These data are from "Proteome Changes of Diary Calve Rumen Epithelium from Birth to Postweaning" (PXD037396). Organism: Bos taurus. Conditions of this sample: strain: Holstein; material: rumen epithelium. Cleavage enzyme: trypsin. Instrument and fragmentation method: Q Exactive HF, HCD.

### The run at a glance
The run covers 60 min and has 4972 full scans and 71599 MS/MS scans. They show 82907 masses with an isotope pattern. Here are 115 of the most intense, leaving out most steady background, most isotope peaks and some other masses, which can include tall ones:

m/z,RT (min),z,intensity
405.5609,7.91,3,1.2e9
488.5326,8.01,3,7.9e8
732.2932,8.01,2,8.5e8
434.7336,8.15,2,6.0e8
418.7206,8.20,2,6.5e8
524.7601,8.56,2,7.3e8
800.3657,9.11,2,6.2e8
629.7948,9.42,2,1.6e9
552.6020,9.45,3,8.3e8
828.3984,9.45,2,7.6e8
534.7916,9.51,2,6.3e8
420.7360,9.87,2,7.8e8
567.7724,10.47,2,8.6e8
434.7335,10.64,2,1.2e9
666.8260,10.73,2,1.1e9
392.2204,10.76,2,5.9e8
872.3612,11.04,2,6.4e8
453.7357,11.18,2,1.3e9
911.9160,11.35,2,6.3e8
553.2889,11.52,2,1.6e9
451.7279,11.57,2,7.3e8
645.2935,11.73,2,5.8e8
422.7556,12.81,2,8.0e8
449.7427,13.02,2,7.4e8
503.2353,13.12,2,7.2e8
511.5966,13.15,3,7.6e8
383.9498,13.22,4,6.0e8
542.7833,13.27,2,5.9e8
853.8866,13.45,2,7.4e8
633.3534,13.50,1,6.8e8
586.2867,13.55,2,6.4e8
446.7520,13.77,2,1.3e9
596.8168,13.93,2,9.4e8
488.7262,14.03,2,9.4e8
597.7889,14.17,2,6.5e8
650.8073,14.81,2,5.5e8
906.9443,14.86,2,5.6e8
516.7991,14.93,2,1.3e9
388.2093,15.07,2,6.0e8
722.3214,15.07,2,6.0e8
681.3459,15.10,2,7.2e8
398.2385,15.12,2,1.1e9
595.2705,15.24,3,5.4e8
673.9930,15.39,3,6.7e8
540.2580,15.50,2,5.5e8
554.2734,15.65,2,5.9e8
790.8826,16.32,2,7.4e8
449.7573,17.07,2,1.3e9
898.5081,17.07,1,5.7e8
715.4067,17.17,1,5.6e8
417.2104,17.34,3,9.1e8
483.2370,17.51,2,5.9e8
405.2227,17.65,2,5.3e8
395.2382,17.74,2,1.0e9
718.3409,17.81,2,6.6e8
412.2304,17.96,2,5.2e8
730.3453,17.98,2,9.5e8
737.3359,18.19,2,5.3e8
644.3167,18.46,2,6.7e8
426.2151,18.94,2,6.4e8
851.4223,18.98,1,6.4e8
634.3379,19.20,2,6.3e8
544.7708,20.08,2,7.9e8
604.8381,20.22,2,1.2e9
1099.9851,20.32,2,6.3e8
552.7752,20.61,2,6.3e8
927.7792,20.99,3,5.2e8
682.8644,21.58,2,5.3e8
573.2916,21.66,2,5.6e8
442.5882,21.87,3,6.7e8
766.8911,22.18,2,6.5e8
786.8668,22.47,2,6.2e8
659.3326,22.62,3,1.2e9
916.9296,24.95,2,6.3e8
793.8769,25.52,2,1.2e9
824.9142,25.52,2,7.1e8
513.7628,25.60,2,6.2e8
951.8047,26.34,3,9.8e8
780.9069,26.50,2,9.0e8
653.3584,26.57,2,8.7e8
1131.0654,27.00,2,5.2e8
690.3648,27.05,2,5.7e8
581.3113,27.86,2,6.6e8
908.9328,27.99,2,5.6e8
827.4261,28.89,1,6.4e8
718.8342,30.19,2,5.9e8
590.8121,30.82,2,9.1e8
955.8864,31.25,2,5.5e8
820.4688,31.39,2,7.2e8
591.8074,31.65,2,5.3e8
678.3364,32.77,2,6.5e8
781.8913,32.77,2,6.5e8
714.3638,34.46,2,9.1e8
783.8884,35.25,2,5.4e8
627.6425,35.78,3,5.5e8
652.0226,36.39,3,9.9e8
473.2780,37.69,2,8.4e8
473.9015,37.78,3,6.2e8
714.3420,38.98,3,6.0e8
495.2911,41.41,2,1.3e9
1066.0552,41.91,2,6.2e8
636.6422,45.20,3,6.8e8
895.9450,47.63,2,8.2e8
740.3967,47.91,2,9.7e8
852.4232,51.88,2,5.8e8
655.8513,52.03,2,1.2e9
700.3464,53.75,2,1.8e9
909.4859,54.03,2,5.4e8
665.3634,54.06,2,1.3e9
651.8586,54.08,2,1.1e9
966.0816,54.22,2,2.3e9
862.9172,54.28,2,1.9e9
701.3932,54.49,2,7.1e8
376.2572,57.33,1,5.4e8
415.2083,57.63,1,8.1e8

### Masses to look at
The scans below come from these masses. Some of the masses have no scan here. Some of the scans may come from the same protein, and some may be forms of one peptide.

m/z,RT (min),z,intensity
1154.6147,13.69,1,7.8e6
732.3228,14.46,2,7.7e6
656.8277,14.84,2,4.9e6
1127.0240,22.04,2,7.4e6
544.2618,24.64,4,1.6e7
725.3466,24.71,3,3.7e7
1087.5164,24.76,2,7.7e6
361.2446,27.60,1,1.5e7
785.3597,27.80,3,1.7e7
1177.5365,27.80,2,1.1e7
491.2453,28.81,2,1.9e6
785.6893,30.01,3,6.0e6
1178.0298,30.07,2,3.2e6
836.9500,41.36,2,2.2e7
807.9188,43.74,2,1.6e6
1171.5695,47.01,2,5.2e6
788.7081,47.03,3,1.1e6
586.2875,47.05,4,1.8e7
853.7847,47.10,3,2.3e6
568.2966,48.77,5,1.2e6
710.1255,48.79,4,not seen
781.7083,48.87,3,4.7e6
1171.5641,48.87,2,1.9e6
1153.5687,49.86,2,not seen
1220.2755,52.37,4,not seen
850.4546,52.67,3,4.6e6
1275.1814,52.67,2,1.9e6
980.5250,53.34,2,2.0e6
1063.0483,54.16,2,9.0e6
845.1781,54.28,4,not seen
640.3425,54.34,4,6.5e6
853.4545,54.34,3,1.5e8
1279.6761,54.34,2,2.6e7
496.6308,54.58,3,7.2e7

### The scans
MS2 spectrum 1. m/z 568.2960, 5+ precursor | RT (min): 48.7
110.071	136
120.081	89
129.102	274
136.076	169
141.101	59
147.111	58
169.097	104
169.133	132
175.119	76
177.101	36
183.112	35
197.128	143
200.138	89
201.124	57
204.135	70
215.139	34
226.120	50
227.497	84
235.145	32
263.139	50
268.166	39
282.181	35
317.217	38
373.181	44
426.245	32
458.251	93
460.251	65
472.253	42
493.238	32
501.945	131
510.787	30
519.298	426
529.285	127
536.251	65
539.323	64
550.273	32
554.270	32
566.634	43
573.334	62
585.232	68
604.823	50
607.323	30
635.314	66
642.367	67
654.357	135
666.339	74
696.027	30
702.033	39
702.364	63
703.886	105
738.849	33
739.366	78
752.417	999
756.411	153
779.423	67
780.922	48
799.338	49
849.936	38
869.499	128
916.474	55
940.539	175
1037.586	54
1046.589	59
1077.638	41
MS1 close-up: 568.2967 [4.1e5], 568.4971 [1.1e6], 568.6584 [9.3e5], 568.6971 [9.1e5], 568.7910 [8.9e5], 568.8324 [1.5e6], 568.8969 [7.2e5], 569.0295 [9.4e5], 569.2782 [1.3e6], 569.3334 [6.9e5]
Annotated peaks: y1 +K 147.11; y2 +G 204.14; y3 +L 317.22; y10 1077.64; y10++ 539.32; y14++ 752.42; y14+++ 501.95; y15++ +G 780.92; y16+++ +H 566.63; y20+++ 702.03; b2 +VP 197.13; b3 +A 268.17; b5 +GF 472.25; b6 +Y 635.31; y1-H2O 129.10; y12-H2O++ 642.37; a2 169.13; a6 607.32; internal PA-CO 141.10; internal PA 169.10; internal SL-H2O 183.11; internal SL 201.12; internal PAG 226.12; internal YV-CO 235.15; internal YV 263.14; internal PAGFY 536.25; immonium H 110.07; immonium F 120.08; immonium Y 136.08; y20+++ isotope 702.36
Match: VPAGFYVGSYVHGAMHSPSLHNLVLGK
Reliability: 90%
Protein: Elongation factor Ts, mitochondrial (TSFM, P43896)
Probably mixed in: VPALNLAPWR/2 at m/z 568.83, with y1 175.12; y3 458.25; y4 529.29; y6 756.41; y7 869.50; y8 940.54; y9 1037.59

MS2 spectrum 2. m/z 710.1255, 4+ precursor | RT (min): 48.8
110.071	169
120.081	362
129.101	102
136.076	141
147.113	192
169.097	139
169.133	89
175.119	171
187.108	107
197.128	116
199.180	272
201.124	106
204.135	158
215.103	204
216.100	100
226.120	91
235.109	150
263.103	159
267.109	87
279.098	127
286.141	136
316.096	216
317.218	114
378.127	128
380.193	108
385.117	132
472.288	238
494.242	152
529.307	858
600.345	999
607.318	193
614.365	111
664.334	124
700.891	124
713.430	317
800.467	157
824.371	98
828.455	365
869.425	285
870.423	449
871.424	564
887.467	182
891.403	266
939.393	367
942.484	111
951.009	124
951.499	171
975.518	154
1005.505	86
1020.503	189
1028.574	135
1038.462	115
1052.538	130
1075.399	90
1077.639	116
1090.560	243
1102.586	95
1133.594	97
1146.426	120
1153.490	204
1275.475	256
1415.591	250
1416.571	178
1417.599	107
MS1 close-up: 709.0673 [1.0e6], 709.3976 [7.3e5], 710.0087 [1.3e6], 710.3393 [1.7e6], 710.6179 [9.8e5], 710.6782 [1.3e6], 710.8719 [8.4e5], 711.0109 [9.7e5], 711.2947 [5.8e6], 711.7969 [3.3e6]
Same neutral mass as scan 1, at another charge and at about the same time. Recurring here: that scan's b2, y1, y2, y3 and y10.
Annotated peaks: y1 +K 147.11; y2 +G 204.14; y3 +L 317.22; y10 1077.64; y20++ 1052.54; b2 +VP 197.13; y1-H2O 129.10; y2-NH3 187.11; a2 169.13; immonium H 110.07; immonium F 120.08; immonium Y 136.08
Match: VPAGFYVGSYVHGAMHSPSLHNLVLGK
Reliability: 60%
Runners-up: something unlisted, 40%
Protein: Elongation factor Ts, mitochondrial (TSFM, P43896), if the peptide is right
Probably mixed in: EHINLGC(+57.02)DVDFDIAGPSIR/3 at m/z 710.01, with y1 175.12; b2 267.11; b3 380.19; y4 472.29; y5 529.31; y6 600.35; b5 607.32; y7 713.43; b7 824.37; y8 828.46; b8 939.39; y9 975.52; b9 1038.46; b10 1153.49; b12 1415.59

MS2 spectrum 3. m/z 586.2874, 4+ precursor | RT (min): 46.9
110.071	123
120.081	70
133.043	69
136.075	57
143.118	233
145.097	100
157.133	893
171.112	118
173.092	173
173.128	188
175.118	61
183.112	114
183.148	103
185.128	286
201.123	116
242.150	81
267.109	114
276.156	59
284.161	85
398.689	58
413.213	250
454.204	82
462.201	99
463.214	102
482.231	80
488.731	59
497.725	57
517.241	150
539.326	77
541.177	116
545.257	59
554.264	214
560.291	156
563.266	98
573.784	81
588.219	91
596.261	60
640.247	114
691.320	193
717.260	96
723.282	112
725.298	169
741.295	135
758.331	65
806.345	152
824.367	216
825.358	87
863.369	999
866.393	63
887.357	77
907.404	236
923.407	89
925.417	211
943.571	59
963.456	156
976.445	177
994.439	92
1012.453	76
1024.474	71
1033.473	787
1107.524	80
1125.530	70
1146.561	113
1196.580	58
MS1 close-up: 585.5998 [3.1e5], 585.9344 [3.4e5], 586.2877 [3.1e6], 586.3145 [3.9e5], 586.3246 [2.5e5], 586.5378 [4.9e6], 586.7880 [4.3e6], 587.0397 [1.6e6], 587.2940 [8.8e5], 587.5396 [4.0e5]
Annotated peaks: y2 +EK 276.16; y3 +H 413.21; y4 +F 560.29; y5 +M 691.32; y6 +D 806.35; y7 +G 863.37; y8 +I 976.45; y8++ 488.73; y9 +G 1033.47; y9++ 517.24; y10 +I 1146.56; y10++ 573.78; b2 +AL 185.13; b5 +C(+57.02)NH 596.26; b6 +E 725.30; b7 +V 824.37; b8 +T 925.42; b8++ 463.21; b9 +V 1024.47; b10 +T 1125.53; b10++ 563.27; b11 +A 1196.58; b8-H2O 907.40; b8-H2O++ 454.20; b10-H2O 1107.52; b10-H2O++ 554.26; a2 157.13; internal IG-CO 143.12; internal TA-CO 145.10; internal IG 171.11; internal TA 173.09; internal VT-CO 173.13; internal VT-H2O 183.11; internal VT 201.12; internal AIG 242.15; internal HE 267.11; internal C(+57.02)NHE 541.18; immonium H 110.07; immonium F 120.08; immonium C(cam) 133.04
Match: ALC(+57.02)NHEVTVTAIGIGDMFHEK
Reliability: 99%
Protein: Collagen alpha-2(VI) chain (COL6A2, A0AAA9TXG2)

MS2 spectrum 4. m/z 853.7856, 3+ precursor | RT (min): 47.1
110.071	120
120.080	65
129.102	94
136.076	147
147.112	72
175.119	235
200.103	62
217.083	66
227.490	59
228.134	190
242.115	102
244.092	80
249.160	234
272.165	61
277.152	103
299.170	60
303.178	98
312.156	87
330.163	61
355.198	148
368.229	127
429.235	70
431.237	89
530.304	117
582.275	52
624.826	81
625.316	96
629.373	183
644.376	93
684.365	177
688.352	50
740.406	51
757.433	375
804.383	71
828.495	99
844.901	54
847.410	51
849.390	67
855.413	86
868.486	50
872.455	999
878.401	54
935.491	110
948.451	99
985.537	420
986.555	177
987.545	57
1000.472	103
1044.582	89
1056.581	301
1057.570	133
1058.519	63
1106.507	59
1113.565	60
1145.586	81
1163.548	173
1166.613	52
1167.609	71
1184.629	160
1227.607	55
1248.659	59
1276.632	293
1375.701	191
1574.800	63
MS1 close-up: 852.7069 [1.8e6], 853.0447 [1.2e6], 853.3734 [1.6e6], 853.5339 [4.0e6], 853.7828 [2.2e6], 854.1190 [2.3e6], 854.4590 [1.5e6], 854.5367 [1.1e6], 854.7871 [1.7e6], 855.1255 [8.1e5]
Annotated peaks: y1 +R 175.12; y3 +GA 303.18; y4 +Q 431.24; y5 +V 530.30; y6 +V 629.37; y7 +Q 757.43; y8 +N(+0.98) 872.46; y9 +I 985.54; y10 +A 1056.58; y11 +Q 1184.63; b2 +YL 277.15; b7 849.39; b8 +V 948.45; b11 +GTG 1163.55; b11++ 582.28; b12 +I 1276.63; b13 +V 1375.70; b13++ 688.35; b15 +QA 1574.80; y7-NH3 740.41; y11-NH3 1167.61; a2 249.16; internal QA 200.10; internal LN 228.13; internal N(+0.98)Q 244.09; internal VQA 299.17; immonium H 110.07; immonium F 120.08; immonium Y 136.08
Match: YLNSFSHVGTGIVQAIN(+0.98)QVVQGAR
Reliability: 98%
Protein: Collagen alpha-2(VI) chain (COL6A2, A0AAA9TXG2)

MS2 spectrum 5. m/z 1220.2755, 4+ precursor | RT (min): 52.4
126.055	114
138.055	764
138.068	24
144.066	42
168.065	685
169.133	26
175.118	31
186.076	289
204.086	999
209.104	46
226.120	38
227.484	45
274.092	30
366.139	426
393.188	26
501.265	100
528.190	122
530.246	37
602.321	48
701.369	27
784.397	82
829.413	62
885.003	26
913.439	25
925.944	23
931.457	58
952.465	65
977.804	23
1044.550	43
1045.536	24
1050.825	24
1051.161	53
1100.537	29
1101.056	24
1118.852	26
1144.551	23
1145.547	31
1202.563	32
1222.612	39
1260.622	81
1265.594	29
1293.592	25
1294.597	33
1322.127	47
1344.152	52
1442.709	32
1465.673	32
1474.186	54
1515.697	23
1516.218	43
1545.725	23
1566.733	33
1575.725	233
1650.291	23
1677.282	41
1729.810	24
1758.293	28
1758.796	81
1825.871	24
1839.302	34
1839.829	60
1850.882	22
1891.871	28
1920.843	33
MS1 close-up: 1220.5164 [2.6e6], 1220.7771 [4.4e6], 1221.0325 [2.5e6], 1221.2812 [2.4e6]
Annotated peaks: y1 +R 175.12; y3 +SM 393.19; y4 +H 530.25; y7 +EAV 829.41; y10 +SLD 1144.55; b2 +HA 209.10; b4++ +EL 226.12; b7 +SFV 784.40; b8 +F 931.46; b9 +L 1044.55; b11 +TD 1260.62; b8-H2O 913.44; ox HexNAc fragment 138.06; ox HexNAc fragment 144.07; ox HexNAc-2H2O 168.07; ox HexNAc-H2O 186.08; ox HexNAc 204.09; ox HexHexNAc 366.14; ox Hex2HexNAc 528.19; Y1+++ 1050.83; Y0++ 1474.19; Y1++ 1575.73; Y2++ 1677.28; Y3++ 1758.29; Y4++ 1839.30; Y1+++ isotope 1051.16; y10 isotope 1145.55; Y3++ isotope 1758.80
Match: HAELSFVFLTDGVTGN(+1930.69)DSLDEAVHSMR
Reliability: 90%
Protein: Collagen alpha-2(VI) chain (COL6A2, A0AAA9TXG2)

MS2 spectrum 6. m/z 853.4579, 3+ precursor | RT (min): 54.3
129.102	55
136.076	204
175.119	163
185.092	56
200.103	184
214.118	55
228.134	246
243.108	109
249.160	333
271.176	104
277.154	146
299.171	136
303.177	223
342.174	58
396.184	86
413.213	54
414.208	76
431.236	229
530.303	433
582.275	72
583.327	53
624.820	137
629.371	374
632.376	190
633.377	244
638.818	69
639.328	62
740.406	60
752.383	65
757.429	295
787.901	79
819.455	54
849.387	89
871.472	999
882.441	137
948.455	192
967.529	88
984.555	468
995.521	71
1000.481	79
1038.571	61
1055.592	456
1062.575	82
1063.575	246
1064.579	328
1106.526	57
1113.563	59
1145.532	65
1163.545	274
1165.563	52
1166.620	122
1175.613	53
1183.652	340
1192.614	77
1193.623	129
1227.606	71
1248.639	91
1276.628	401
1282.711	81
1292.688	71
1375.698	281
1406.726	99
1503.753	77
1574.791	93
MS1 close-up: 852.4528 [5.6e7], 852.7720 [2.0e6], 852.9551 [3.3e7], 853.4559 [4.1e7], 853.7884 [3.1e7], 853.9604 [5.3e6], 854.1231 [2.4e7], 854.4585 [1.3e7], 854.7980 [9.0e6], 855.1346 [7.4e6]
Against scan 4, this peptide measures about 0.98 Da lighter. The peaks in common include that scan's b13, b15, y1, y3, y4, y5, y6 and y7. Shifted by that mass: scan 4's y8 to 871.47, y9 to 984.56, y10 to 1055.59, y11 to 1183.65.
Annotated peaks: y1 +R 175.12; y3 +GA 303.18; y4 +Q 431.24; y5 +V 530.30; y6 +V 629.37; y7 +Q 757.43; y8 +N 871.47; y9 +I 984.56; y10 +A 1055.59; y11 +Q 1183.65; y12 +V 1282.71; y19++ 967.53; b2 +YL 277.15; b7 849.39; b8 +V 948.46; b10 +GT 1106.53; b11 +G 1163.55; b11++ 582.28; b12 +I 1276.63; b12++ 638.82; b13 +V 1375.70; b14 +Q 1503.75; b14++ 752.38; b15 +A 1574.79; b15++ 787.90; b23++ 1192.61; y4-NH3 414.21; y7-NH3 740.41; y10-NH3 1038.57; y11-NH3 1166.62; b11-H2O 1145.53; a2 249.16; a12 1248.64; internal LN 228.13; internal NQ 243.11; internal NQV 342.17; immonium Y 136.08
Match: YLNSFSHVGTGIVQAINQVVQGAR
Reliability: 99%
Protein: Collagen alpha-2(VI) chain (COL6A2, A0AAA9TXG2)
Probably mixed in: AAGVNVEPFWPGLFAK/2 at m/z 851.95, with b3 200.10; b4 299.17; b5 413.21; y6 632.38; y9 1062.58

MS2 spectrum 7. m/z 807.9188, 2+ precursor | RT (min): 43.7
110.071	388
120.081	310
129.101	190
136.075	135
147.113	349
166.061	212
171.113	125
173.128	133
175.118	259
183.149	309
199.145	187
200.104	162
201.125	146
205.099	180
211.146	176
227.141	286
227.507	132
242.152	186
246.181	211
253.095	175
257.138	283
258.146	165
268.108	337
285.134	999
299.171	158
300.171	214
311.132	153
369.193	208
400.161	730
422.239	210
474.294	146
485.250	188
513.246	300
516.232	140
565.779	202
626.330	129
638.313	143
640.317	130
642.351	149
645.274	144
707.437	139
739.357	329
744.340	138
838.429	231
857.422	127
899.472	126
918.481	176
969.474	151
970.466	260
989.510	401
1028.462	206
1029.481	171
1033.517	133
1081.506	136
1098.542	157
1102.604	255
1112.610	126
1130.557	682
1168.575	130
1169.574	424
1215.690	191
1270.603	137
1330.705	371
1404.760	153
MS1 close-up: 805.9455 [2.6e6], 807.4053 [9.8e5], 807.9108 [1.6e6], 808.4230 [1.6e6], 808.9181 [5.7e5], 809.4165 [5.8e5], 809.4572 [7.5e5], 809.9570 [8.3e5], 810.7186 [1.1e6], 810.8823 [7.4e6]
Annotated peaks: y1 +K 147.11; y2 +V 246.18; y4 +EV 474.29; y9 989.51; y10 +I 1102.60; y11 +I 1215.69; y12 +D 1330.71; b2 +FH 285.13; b3 +D 400.16; b4 +I 513.25; b5 +I 626.33; b9 1028.46; b11 +IE 1270.60; y1-H2O 129.10; a2 257.14; a4 485.25; immonium H 110.07; immonium F 120.08
Match: FHDIISDAEIEVVK
Reliability: 99%
Protein: Prolyl 4-hydroxylase subunit alpha-1 (P4HA1, Q1RMU3)

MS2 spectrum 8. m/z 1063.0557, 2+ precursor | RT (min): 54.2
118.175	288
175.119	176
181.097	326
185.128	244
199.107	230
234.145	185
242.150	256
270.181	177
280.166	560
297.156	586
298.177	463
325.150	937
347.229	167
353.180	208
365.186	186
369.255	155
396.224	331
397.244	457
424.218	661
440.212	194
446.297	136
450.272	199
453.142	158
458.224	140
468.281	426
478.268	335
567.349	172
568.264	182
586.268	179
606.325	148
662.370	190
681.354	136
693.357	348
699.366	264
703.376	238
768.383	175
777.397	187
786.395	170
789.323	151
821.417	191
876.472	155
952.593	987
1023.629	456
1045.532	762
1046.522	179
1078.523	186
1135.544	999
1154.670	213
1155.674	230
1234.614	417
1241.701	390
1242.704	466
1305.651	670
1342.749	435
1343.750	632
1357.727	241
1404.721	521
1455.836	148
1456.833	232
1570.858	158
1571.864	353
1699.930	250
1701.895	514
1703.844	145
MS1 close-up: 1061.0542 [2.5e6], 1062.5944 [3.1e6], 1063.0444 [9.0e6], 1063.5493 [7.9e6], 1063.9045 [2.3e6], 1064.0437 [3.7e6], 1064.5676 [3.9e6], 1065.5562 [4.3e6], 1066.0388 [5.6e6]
Annotated peaks: y2 +SK 234.15; y3 +L 347.23; y4 +V 446.30; y6 +TD 662.37; y7 +D 777.40; y8 +V 876.47; y10 +SD 1078.52; y11 +G 1135.54; y12 +V 1234.61; y13 +A 1305.65; y14 +V 1404.72; y17 +PTV 1701.90; b3 +(-17.03)-QNV 325.15; b4 +V 424.22; b7-H2O 703.38; a3 297.16; a4 396.22; internal VVA 270.18; internal VPT-H2O 280.17; internal VPT 298.18; internal VVPT 397.24; internal PTVVA 468.28; internal PTVVAV 567.35
Match: (-17.03)-QNVVPTVVAVGSDVDTDVLSK
Reliability: 99%
Protein: Collagen alpha-2(VI) chain (COL6A2, A0AAA9TXG2)

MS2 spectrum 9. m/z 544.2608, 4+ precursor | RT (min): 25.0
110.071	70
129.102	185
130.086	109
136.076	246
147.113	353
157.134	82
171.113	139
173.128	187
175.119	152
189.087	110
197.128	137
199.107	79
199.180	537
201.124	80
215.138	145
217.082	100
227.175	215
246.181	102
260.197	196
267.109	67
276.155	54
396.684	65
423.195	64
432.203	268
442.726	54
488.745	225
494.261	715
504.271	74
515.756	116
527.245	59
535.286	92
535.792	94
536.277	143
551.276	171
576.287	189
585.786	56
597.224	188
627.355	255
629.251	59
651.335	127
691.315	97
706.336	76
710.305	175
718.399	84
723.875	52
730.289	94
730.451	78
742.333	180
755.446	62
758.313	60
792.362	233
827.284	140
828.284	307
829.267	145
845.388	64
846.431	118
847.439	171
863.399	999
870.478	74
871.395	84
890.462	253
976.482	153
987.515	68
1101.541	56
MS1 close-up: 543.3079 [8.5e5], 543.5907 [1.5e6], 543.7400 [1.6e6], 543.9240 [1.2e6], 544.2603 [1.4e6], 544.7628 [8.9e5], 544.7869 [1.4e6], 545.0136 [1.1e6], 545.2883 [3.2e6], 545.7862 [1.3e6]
Annotated peaks: y1 +R 175.12; y5 627.36; y6 +K 755.45; y7 +D 870.48; y8++ +C(+57.02) 515.76; y9 +A 1101.54; y9++ 551.28; y11++ +SI 651.34; y14++ +NLY 846.43; b2 +HE 267.11; b5 +SEN 597.22; b6 +L 710.31; immonium H 110.07; immonium Y 136.08
Match: HESENLYSIAC(+57.02)DKPQQVR
Reliability: 99%
Protein: Collagen alpha-2(VI) chain (COL6A2, A0AAA9TXG2)

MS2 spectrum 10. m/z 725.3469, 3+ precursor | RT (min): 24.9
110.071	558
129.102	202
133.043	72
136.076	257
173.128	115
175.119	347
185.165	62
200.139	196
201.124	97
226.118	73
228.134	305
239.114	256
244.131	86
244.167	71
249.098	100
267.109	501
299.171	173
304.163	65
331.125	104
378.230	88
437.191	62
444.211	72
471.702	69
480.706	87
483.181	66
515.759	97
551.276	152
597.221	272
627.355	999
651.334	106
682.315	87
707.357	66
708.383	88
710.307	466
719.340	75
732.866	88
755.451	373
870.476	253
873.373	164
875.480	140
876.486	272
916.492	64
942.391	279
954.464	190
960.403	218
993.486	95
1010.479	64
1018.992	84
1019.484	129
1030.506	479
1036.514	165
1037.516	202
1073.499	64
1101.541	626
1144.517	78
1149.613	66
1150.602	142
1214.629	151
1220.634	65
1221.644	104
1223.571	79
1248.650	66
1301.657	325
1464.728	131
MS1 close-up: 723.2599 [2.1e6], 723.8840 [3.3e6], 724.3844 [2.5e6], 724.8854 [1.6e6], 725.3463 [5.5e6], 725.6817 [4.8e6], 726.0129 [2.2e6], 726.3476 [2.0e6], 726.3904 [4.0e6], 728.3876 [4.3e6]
The same neutral mass as scan 9, in a different charge state and at about the same time. The peaks in common include that scan's y1, y5, y6, y7, y8++, y9, y9++ and y11++.
Annotated peaks: y1 +R 175.12; y5 627.36; y6 +K 755.45; y6++ 378.23; y7 +D 870.48; y8 +C(+57.02) 1030.51; y8++ 515.76; y9 +A 1101.54; y9++ 551.28; y10 +I 1214.63; y11 +S 1301.66; y11++ 651.33; y12 +Y 1464.73; y12++ 732.87; y16++ 954.46; y17++ +E 1018.99; b2 +HE 267.11; b4 +SE 483.18; b5 +N 597.22; b6 +L 710.31; b7 +Y 873.37; b7++ 437.19; b8 +S 960.40; b8++ 480.71; b9 +I 1073.50; b10 +A 1144.52; y17-NH3++ 1010.48; b2-H2O 249.10; b8-H2O 942.39; b8-H2O++ 471.70; a2 239.11; a6 682.32; precursor-H2O+++ 719.34; internal SI-CO 173.13; internal NL-CO 200.14; internal SI 201.12; internal PQ 226.12; internal NL 228.13; internal DK 244.13; internal SEN 331.13; internal SENL 444.21; immonium H 110.07; immonium C(cam) 133.04; immonium Y 136.08
Match: HESENLYSIAC(+57.02)DKPQQVR
Reliability: 99%
Protein: Collagen alpha-2(VI) chain (COL6A2, A0AAA9TXG2)

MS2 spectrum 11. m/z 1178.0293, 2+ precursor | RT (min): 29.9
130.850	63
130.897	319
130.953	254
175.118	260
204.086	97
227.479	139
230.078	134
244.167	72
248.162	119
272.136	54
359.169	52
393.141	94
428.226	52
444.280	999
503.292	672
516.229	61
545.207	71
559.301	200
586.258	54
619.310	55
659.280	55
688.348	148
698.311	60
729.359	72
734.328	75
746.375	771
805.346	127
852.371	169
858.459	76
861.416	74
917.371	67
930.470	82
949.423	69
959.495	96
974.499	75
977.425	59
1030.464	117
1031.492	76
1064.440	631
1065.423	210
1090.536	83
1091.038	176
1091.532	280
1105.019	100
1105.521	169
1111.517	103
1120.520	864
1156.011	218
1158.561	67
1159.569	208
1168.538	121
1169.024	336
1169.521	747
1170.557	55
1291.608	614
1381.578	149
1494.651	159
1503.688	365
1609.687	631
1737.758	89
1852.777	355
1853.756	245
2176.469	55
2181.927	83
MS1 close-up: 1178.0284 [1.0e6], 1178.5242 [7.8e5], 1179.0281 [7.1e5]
Annotated peaks: y1 +R 175.12; y4 +TIN 503.29; y6 +QD 746.38; y7 +D 861.42; y8 +I 974.50; y11 +STE 1291.61; y13 +PD 1503.69; y19++ 1120.52; b2 +N(+0.98)N 230.08; b3 +Y 393.14; b7 852.37; b8 +P 949.42; b9 +D 1064.44; b12 +STE 1381.58; b13 +I 1494.65; b14 +D 1609.69; b14++ 805.35; b15 +Q 1737.76; b16 +D 1852.78; b17++ +T 977.43; y2-NH3 272.14; y6-NH3 729.36; y19-H2O++ 1111.52; precursor-H2O++ 1169.02; precursor-NH3++ 1169.52
Match: N(+0.98)NYATMRPDSTEIDQDTINR
Reliability: 95%
Protein: Collagen alpha-2(VI) chain (COL6A2, A0AAA9TXG2)

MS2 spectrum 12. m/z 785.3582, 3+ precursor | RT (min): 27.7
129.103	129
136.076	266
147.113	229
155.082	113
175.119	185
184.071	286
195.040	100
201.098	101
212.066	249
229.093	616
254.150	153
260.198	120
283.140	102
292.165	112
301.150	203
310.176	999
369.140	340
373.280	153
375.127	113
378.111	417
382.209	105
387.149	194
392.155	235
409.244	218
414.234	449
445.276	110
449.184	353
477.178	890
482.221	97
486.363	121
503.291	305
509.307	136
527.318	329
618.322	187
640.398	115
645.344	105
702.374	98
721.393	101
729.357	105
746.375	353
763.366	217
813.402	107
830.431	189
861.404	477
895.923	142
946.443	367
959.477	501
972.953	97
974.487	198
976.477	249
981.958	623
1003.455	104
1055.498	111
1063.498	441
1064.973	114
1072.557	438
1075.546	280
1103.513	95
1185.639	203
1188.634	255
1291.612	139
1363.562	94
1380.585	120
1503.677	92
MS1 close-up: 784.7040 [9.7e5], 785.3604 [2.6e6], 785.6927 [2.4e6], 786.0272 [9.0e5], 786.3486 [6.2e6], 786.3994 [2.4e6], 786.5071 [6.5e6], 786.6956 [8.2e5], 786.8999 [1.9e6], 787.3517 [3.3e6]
Compared with scan 11, this peptide measures about 0.99 Da lighter. Recurring here: that scan's y1, y4, y6, y7, y8, y11 and y13. Shifted by that mass: that scan's b2 to 229.09, b3 to 392.16, b12 to 1380.59.
Annotated peaks: y1 +R 175.12; y4 +TIN 503.29; y5 +D 618.32; y6 +Q 746.38; y7 +D 861.40; y8 +I 974.49; y11 +STE 1291.61; y13 +PD 1503.68; y15++ +MR 895.92; y16++ +T 946.44; y17++ +A 981.96; y18++ +Y 1063.50; b2 +NN 229.09; b3 +Y 392.16; b12 1380.59; y5-NH3++ 301.15; y6-NH3 729.36; y17-H2O++ 972.95; b2-NH3 212.07; b3-NH3 375.13; b12-NH3 1363.56; a2 201.10; immonium Y 136.08
Match: NNYATMRPDSTEIDQDTINR
Reliability: 99%
Protein: Collagen alpha-2(VI) chain (COL6A2, A0AAA9TXG2)

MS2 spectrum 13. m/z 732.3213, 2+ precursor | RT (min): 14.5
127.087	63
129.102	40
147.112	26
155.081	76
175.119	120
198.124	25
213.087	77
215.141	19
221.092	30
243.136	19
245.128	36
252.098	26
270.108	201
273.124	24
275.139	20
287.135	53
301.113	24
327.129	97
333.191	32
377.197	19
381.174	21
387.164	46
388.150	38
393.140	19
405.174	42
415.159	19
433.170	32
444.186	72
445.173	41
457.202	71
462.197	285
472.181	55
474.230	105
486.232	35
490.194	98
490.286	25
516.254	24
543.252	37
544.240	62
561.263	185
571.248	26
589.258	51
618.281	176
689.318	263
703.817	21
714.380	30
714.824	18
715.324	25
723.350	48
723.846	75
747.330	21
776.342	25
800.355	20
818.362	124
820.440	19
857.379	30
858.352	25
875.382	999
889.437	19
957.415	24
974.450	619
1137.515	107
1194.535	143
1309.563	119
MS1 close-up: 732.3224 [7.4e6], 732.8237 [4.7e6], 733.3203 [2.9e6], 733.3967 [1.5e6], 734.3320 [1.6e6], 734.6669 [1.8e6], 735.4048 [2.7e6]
Annotated peaks: y1 +R 175.12; y4 +P(+15.99)GE 474.23; y5 +S 561.26; y6 +G 618.28; y7 +A 689.32; y8 +E 818.36; y9 +G 875.38; y10 +V 974.45; y11 +Y 1137.52; y12 +G 1194.54; y13 +D 1309.56; y14++ +P 703.82; b2 +GP 155.08; b3 +D 270.11; b4 +G 327.13; b5 +Y 490.19; b6 +V 589.26; y2-NH3 287.14; y4-NH3 457.20; y5-H2O 543.25; y5-NH3 544.24; y8-H2O 800.36; y9-H2O 857.38; y9-NH3 858.35; y10-NH3 957.42; b3-H2O 252.10; b5-H2O 472.18; b6-H2O 571.25; a2 127.09; a5 462.20; internal PD 213.09; internal GY 221.09; internal PDGY 433.17
Match: GPDGYVGEAGSP(+15.99)GER
Reliability: 75%
Runners-up: something unlisted, 25%
Protein: Collagen alpha-2(VI) chain (COL6A2, A0AAA9TXG2), if the peptide is right

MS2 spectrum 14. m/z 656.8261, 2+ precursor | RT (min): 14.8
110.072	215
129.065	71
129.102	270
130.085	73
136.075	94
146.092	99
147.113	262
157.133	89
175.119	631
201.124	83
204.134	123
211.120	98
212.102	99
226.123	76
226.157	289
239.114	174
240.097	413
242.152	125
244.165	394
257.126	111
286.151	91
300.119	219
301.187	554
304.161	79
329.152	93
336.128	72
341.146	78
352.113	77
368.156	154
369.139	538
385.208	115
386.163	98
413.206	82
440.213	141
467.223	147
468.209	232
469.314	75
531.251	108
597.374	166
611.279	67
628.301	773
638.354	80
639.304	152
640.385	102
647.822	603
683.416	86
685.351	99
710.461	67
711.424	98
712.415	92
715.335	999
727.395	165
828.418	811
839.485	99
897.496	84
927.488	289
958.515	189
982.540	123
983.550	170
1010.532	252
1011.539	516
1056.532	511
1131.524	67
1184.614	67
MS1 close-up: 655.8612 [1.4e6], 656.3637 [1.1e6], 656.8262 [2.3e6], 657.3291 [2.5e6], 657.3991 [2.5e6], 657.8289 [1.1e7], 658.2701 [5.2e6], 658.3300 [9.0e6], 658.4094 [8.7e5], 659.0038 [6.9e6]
Annotated peaks: y1 +R 175.12; y5 531.25; y6 +P 628.30; y7 +S 715.34; y8 +I 828.42; y9 +V 927.49; y10 +E 1056.53; b2 +QQ 257.13; b3 +E 386.16; b6 +VIS 685.35; y6-NH3 611.28; b2-H2O 239.11; b2-NH3 240.10; b3-H2O 368.16; b3-NH3 369.14; b4-H2O 467.22; b4-NH3 468.21; precursor-H2O++ 647.82; internal IS 201.12; internal PSD 300.12
Match: QQEVISPGPSDR
Reliability: 99%
Protein: Collagen alpha-2(VI) chain (COL6A2, A0AAA9TXG2)

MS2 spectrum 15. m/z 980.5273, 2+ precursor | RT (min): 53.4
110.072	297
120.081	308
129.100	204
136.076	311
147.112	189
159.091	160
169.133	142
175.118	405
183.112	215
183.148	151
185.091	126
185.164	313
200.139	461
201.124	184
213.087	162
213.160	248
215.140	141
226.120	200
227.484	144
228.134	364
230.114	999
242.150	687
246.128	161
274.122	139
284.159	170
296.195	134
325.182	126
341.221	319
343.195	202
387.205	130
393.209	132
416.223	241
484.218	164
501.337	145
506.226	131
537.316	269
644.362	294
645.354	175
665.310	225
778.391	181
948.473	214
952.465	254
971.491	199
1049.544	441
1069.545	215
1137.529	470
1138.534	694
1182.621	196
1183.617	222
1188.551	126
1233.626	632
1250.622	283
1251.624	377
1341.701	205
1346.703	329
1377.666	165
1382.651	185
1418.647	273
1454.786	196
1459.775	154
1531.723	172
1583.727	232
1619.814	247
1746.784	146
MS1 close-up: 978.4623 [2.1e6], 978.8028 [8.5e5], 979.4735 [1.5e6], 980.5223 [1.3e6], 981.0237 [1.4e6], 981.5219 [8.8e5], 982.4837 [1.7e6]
Annotated peaks: y1 +K 147.11; y5 501.34; y13 1233.63; y14 +L 1346.70; y15 +L 1459.78; y16 +C(+57.02) 1619.81; b2 +QV 228.13; b3 +I 341.22; b11 1188.55; y1-H2O 129.10; y2-NH3 201.12; b4-NH3 484.22; a2 200.14; internal IC(+57.02)L 387.21
Match: QVIC(+57.02)LLGDDSSTGIGILAK
Reliability: 90%
Protein: Enhancer of mRNA-decapping protein 4 (EDC4, E1BJH1)

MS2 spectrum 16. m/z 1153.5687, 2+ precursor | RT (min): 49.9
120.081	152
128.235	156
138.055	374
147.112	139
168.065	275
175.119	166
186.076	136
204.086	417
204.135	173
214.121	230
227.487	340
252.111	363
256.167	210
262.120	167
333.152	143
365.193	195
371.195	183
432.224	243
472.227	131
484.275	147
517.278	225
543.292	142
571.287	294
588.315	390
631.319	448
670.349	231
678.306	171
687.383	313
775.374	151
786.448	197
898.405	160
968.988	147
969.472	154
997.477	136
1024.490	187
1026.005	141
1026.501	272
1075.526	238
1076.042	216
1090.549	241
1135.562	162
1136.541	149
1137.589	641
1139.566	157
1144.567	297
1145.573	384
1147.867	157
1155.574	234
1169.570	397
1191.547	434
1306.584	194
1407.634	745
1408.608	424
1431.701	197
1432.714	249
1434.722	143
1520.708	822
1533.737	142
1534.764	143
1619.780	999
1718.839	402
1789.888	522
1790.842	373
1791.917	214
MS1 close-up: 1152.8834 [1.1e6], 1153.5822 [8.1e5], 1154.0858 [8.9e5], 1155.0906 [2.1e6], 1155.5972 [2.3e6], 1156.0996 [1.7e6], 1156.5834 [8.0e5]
Annotated peaks: y1 +K 147.11; y6 631.32; y8 +GS 775.37; y12 1169.57; y13 +D(+21.98) 1306.58; y14 +T 1407.63; y15 +I 1520.71; y16 +V 1619.78; y17 +V 1718.84; y18 +A 1789.89; y19++ +F 968.99; y20++ +N 1026.01; y21++ +V 1075.53; b3 +GVV 256.17; b5 +NF 517.28; b6 +A 588.32; b7 +V 687.38; b8 +V 786.45; b11 +ITD(+21.98) 1137.59; b6-NH3 571.29; b7-NH3 670.35; precursor-H2O++ 1144.57; internal NF 262.12; internal VNFA 432.22; immonium F 120.08; y20++ isotope 1026.50
Match: GVVNFAVVITDGHVTGSPC(+57.02)GGIK plus a sodium ion in place of a proton (+21.982 Da), site not determined
Reliability: 90%
Protein: Collagen alpha-2(VI) chain (COL6A2, A0AAA9TXG2)

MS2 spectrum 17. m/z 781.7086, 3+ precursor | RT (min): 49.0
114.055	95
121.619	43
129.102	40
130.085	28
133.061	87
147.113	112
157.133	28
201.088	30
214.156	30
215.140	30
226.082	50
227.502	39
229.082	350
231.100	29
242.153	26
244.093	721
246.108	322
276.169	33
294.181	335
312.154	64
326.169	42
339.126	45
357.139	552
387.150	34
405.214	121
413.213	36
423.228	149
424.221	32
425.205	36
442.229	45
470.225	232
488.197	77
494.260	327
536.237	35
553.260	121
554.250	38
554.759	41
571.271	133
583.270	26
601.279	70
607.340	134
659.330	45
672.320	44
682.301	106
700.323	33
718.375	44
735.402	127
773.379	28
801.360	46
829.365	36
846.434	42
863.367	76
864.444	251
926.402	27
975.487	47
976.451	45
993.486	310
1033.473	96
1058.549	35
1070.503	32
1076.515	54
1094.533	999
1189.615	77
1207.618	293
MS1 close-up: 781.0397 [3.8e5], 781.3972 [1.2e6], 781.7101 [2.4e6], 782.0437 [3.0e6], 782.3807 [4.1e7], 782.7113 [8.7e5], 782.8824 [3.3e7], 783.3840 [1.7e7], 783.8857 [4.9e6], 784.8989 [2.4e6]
Compared with scan 3, the neutral mass is about 0.98 Da heavier. Recurring here: that scan's y3, y7, y8 and y9. Shifted by that mass: scan 3's b8 to 926.40.
Annotated peaks: y1 +K 147.11; y3 +HE 413.21; y7 863.37; y8 +I 976.45; y9 +G 1033.47; b8 926.40; y1-H2O 129.10; y1-NH3 130.09; b10-H2O++ 554.76; a2 157.13
Match: ALC(+57.02)N(+0.98)HEVTVTAIGIGDMFHEK
Reliability: 70%
Runners-up: something unlisted, 30%
Protein: Collagen alpha-2(VI) chain (COL6A2, A0AAA9TXG2), if the peptide is right

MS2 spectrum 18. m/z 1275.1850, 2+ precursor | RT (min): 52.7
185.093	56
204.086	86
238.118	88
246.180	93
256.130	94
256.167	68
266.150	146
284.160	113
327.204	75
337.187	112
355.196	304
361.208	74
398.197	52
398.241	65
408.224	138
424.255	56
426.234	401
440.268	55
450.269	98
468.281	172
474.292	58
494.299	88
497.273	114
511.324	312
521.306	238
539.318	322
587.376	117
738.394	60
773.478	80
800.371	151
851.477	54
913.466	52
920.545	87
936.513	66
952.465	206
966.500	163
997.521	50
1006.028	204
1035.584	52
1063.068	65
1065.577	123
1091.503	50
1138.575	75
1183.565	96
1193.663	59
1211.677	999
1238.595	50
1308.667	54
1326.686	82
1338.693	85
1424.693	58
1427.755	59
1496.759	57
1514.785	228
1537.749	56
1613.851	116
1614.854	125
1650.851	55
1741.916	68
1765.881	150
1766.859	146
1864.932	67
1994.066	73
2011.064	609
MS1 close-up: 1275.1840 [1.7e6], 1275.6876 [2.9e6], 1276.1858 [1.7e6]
Annotated peaks: y2 +VK 246.18; y3 +D 361.21; y4 +L 474.29; y5 +L 587.38; y7 +SV 773.48; y8 +F 920.55; y11 +PGH 1211.68; y13 +TD 1427.76; y14 +S 1514.79; y15 +V 1613.85; y16 +Q 1741.92; y19 +PTA 2011.06; y19++ 1006.03; b3 +APS 256.13; b4 +V 355.20; b5 +A 426.23; b6 +L 539.32; b10 936.51; b11 +V 1035.58; b14 +STD 1338.69; y11-H2O 1193.66; y19-NH3++ 997.52; b3-H2O 238.12; b4-H2O 337.19; b5-H2O 408.22; b6-H2O 521.31; a4 327.20; a5 398.24; a6 511.32; internal PS 185.09; internal PSV-H2O 266.15; internal PSV 284.16; internal PSVAL 468.28; internal PTAQV 497.27; y15 isotope 1614.85
Match: APSVALPTAQVSTDPGHFSVLLDVK
Reliability: 99%
Protein: Heat shock protein beta-6 (HSPB6, Q148F8)

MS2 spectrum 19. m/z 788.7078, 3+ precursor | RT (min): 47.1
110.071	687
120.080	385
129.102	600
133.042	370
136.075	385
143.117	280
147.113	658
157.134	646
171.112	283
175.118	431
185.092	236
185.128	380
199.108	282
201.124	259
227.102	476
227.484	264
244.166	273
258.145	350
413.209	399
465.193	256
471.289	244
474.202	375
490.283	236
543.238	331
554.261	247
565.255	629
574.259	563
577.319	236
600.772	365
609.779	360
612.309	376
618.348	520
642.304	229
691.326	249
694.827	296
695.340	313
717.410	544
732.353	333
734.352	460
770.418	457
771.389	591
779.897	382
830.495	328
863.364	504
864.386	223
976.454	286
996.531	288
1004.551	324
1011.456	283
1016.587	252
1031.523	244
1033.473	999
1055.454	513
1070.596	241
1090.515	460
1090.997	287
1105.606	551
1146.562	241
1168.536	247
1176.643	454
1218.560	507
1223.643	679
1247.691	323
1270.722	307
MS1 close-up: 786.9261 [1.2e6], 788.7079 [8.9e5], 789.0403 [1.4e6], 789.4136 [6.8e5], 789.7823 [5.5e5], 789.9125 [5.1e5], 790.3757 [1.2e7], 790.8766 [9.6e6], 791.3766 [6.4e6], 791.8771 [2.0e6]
Against scan 3, the neutral mass is about 21.98 Da heavier. Recurring here: scan 3's b2, y3, y5, y7, y8, y9 and y10. Shifted by that mass, divided by the ion's charge: scan 3's b8++ to 474.20, b10++ to 574.26, b11 to 1218.56.
Annotated peaks: y1 +K 147.11; y3 +HE 413.21; y5 +MF 691.33; y7 +GD 863.36; y8 +I 976.45; y9 +G 1033.47; y10 +I 1146.56; y19++ 1090.52; b2 +AL 185.13; b8++ 474.20; b10++ +VT 574.26; b11 +A 1218.56; b11++ 609.78; b13++ +IG 694.83; b15++ +IG 779.90; y1-H2O 129.10; y2-H2O 258.15; b8-H2O++ 465.19; b10-H2O++ 565.26; b11-H2O++ 600.77; a2 157.13; internal IG-CO 143.12; internal IG 171.11; internal VT 201.12; immonium H 110.07; immonium F 120.08; immonium C(cam) 133.04
Match: ALC(+57.02)NHEVTVTAIGIGDMFHEK, carrying a sodium ion in place of a proton (+21.982 Da) at an undetermined site
Reliability: 90%
Protein: Collagen alpha-2(VI) chain (COL6A2, A0AAA9TXG2)

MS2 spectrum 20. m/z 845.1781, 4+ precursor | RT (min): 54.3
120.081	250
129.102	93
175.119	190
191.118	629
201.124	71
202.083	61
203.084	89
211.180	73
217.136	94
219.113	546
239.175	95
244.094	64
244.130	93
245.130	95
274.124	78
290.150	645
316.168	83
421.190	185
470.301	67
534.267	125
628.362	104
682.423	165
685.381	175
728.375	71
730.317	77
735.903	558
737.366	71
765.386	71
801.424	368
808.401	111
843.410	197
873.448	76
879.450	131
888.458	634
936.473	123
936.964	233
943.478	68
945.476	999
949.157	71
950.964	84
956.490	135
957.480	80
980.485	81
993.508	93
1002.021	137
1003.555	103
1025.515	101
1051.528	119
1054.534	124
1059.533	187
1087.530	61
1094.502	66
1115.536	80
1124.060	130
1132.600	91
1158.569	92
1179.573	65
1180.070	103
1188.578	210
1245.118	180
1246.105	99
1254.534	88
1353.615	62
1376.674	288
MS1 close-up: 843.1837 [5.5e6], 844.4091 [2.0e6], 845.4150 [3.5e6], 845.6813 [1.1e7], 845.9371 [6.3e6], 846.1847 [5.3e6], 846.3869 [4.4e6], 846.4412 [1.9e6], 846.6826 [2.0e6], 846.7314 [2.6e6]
Annotated peaks: none
Match: no confident match

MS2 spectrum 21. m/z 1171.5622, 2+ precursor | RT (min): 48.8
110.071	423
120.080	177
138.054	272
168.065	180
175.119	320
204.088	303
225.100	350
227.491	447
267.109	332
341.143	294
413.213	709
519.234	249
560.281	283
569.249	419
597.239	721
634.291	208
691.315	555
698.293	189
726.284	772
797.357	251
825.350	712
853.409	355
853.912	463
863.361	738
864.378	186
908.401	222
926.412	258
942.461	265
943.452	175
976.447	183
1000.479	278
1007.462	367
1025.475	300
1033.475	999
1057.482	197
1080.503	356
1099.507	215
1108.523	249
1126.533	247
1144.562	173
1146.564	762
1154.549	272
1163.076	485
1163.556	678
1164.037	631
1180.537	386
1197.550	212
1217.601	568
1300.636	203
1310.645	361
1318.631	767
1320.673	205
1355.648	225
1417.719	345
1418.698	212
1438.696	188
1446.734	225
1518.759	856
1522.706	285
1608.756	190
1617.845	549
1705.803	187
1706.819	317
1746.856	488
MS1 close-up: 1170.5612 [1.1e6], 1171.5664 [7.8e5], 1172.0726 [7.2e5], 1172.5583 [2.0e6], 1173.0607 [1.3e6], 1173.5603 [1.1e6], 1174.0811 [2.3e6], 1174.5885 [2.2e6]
Same neutral mass as scan 3, at another charge, but 2 min later. Shared peaks include that scan's y3, y4, y5, y7, y8, y9 and y10.
Annotated peaks: y3 +HEK 413.21; y4 +F 560.28; y5 +M 691.32; y7 +GD 863.36; y8 +I 976.45; y9 +G 1033.48; y10 +I 1146.56; y11 +A 1217.60; y12 +T 1318.63; y13 +V 1417.72; y14 +T 1518.76; y15 +V 1617.85; y16 +E 1746.86; y17++ +H 942.46; y12-H2O 1300.64; b8-NH3 908.40; b9-NH3 1007.46; b10-NH3 1108.52; b19-NH3++ 1025.48; precursor-NH3++ 1163.08; internal HE 267.11; immonium H 110.07; immonium F 120.08
Match: ALC(+57.02)NHEVTVTAIGIGDMFHEK
Reliability: 99%
Protein: Collagen alpha-2(VI) chain (COL6A2, A0AAA9TXG2)

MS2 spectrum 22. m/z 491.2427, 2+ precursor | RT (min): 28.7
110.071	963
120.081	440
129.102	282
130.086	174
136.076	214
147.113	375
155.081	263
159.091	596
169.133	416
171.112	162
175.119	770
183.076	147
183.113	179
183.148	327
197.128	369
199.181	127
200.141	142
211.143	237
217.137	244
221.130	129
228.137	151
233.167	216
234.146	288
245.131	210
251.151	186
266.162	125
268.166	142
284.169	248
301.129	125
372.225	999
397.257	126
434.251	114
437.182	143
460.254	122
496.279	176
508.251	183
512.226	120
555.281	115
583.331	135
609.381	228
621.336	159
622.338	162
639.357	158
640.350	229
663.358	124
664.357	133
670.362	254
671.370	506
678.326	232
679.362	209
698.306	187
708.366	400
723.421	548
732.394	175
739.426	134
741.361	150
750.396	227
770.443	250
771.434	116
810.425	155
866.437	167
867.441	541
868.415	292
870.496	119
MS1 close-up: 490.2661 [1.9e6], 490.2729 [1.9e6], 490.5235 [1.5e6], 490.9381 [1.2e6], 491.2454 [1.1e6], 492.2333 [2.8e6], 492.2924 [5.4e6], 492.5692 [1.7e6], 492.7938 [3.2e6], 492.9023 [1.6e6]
Annotated peaks: y1 +K 147.11; y2 +H 284.17; y3 +L 397.26; y4 +W 583.33; y5 +S 670.36; b2 +(-17.03)-QA 183.08; b6 698.31; y1-H2O 129.10; y1-NH3 130.09; y2-H2O 266.16; a2 155.08; immonium H 110.07; immonium W 159.09
Match: (-17.03)-QAESWLHK
Reliability: 99%
Protein: Elongation factor Ts, mitochondrial (TSFM, P43896)

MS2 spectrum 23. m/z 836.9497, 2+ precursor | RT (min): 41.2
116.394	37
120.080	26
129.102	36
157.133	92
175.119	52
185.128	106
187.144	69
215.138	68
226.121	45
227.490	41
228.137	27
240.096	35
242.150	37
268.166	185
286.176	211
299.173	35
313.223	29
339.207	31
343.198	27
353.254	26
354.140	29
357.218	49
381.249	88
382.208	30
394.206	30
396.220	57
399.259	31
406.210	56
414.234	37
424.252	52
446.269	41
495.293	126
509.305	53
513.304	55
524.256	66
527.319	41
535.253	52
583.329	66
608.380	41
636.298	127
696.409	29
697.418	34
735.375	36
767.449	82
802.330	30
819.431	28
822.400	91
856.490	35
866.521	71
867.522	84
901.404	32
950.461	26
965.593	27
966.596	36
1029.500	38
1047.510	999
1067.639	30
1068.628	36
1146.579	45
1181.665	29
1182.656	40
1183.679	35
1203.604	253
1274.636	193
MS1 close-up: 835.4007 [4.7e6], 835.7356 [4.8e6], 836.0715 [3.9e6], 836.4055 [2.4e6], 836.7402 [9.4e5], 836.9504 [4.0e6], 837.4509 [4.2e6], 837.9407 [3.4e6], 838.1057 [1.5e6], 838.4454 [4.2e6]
Annotated peaks: y3 +C(+57.02)VK 406.21; y4 +E 535.25; y5 +T 636.30; y6 +V 735.38; y7 +S 822.40; y8 +Q 950.46; y9 +P 1047.51; y9++ 524.26; y10 +V 1146.58; y11 +G 1203.60; y12 +A 1274.64; b2 +AI 185.13; b3 +T 286.18; b4 +I 399.26; b6 +AG 527.32; y1-H2O 129.10; y9-H2O 1029.50; b3-H2O 268.17; b4-H2O 381.25; b6-H2O 509.31; b7-H2O 608.38; a2 157.13; internal IT-CO 187.14; internal IT 215.14; internal IAG 242.15; internal TIAG 343.20; internal GVPQ 382.21
Match: AITIAGVPQSVTEC(+57.02)VK
Reliability: 99%
Protein: Poly(rC)-binding protein 1 (PCBP1, Q5E9A3)
Probably mixed in: QQNC(+57.02)QGGFSSTQDTVVALHALSR/3 at m/z 835.40, with y1 175.12; y4 446.27; y5 583.33; y6 696.41; y7 767.45; y8 866.52; y11 1181.67

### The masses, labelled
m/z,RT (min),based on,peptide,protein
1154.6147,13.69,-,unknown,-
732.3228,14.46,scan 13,GPDGYVGEAGSP(+15.99)GER (uncertain),"COL6A2, if the peptide is right"
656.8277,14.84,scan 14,QQEVISPGPSDR,COL6A2
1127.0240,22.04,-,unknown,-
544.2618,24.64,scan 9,HESENLYSIAC(+57.02)DKPQQVR,COL6A2
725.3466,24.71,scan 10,HESENLYSIAC(+57.02)DKPQQVR,COL6A2
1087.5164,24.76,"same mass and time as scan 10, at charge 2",HESENLYSIAC(+57.02)DKPQQVR,COL6A2
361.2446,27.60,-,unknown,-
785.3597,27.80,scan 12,NNYATMRPDSTEIDQDTINR,COL6A2
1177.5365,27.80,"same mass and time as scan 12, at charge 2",NNYATMRPDSTEIDQDTINR,COL6A2
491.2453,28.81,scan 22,(-17.03)-QAESWLHK,TSFM
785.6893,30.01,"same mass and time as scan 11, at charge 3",N(+0.98)NYATMRPDSTEIDQDTINR,COL6A2
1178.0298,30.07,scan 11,N(+0.98)NYATMRPDSTEIDQDTINR,COL6A2
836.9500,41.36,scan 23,AITIAGVPQSVTEC(+57.02)VK,PCBP1
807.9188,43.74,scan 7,FHDIISDAEIEVVK,P4HA1
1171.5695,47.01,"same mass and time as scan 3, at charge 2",ALC(+57.02)NHEVTVTAIGIGDMFHEK,COL6A2
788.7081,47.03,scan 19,"ALC(+57.02)NHEVTVTAIGIGDMFHEK, carrying a sodium ion in place of a proton (+21.982 Da) at an undetermined site",COL6A2
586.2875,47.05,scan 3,ALC(+57.02)NHEVTVTAIGIGDMFHEK,COL6A2
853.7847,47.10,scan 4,YLNSFSHVGTGIVQAIN(+0.98)QVVQGAR,COL6A2
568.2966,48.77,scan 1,VPAGFYVGSYVHGAMHSPSLHNLVLGK,TSFM
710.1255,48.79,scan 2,VPAGFYVGSYVHGAMHSPSLHNLVLGK (uncertain),"TSFM, if the peptide is right"
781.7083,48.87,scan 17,ALC(+57.02)N(+0.98)HEVTVTAIGIGDMFHEK (uncertain),"COL6A2, if the peptide is right"
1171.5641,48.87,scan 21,ALC(+57.02)NHEVTVTAIGIGDMFHEK,COL6A2
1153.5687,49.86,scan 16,GVVNFAVVITDGHVTGSPC(+57.02)GGIK + a sodium ion in place of a proton (+21.982 Da) (site open),COL6A2
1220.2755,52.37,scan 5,HAELSFVFLTDGVTGN(+1930.69)DSLDEAVHSMR,COL6A2
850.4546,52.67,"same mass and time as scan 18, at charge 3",APSVALPTAQVSTDPGHFSVLLDVK,HSPB6
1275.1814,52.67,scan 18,APSVALPTAQVSTDPGHFSVLLDVK,HSPB6
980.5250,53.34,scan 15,QVIC(+57.02)LLGDDSSTGIGILAK,EDC4
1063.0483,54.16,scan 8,(-17.03)-QNVVPTVVAVGSDVDTDVLSK,COL6A2
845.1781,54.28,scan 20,unknown,-
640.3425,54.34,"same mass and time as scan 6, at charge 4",YLNSFSHVGTGIVQAINQVVQGAR,COL6A2
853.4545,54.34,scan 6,YLNSFSHVGTGIVQAINQVVQGAR,COL6A2
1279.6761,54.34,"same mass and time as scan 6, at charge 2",YLNSFSHVGTGIVQAINQVVQGAR,COL6A2
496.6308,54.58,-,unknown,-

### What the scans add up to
- Scans 1 and 22: 2 peptides of Elongation factor Ts, mitochondrial (TSFM, P43896). These scans cover residues 90-97 and 220-246 of its 338 residues. Scan 2 may belong here too.
- Scans 3, 4, 5, 6, 8, 9, 10, 11, 12, 14, 16, 19 and 21: 8 peptides of Collagen alpha-2(VI) chain (COL6A2, A0AAA9TXG2). These scans cover residues 31-42, 160-182, 222-241, 754-792, 918-941, 947-973 and 975-995 of its 1027 residues. Scans 13 and 17 may belong here too.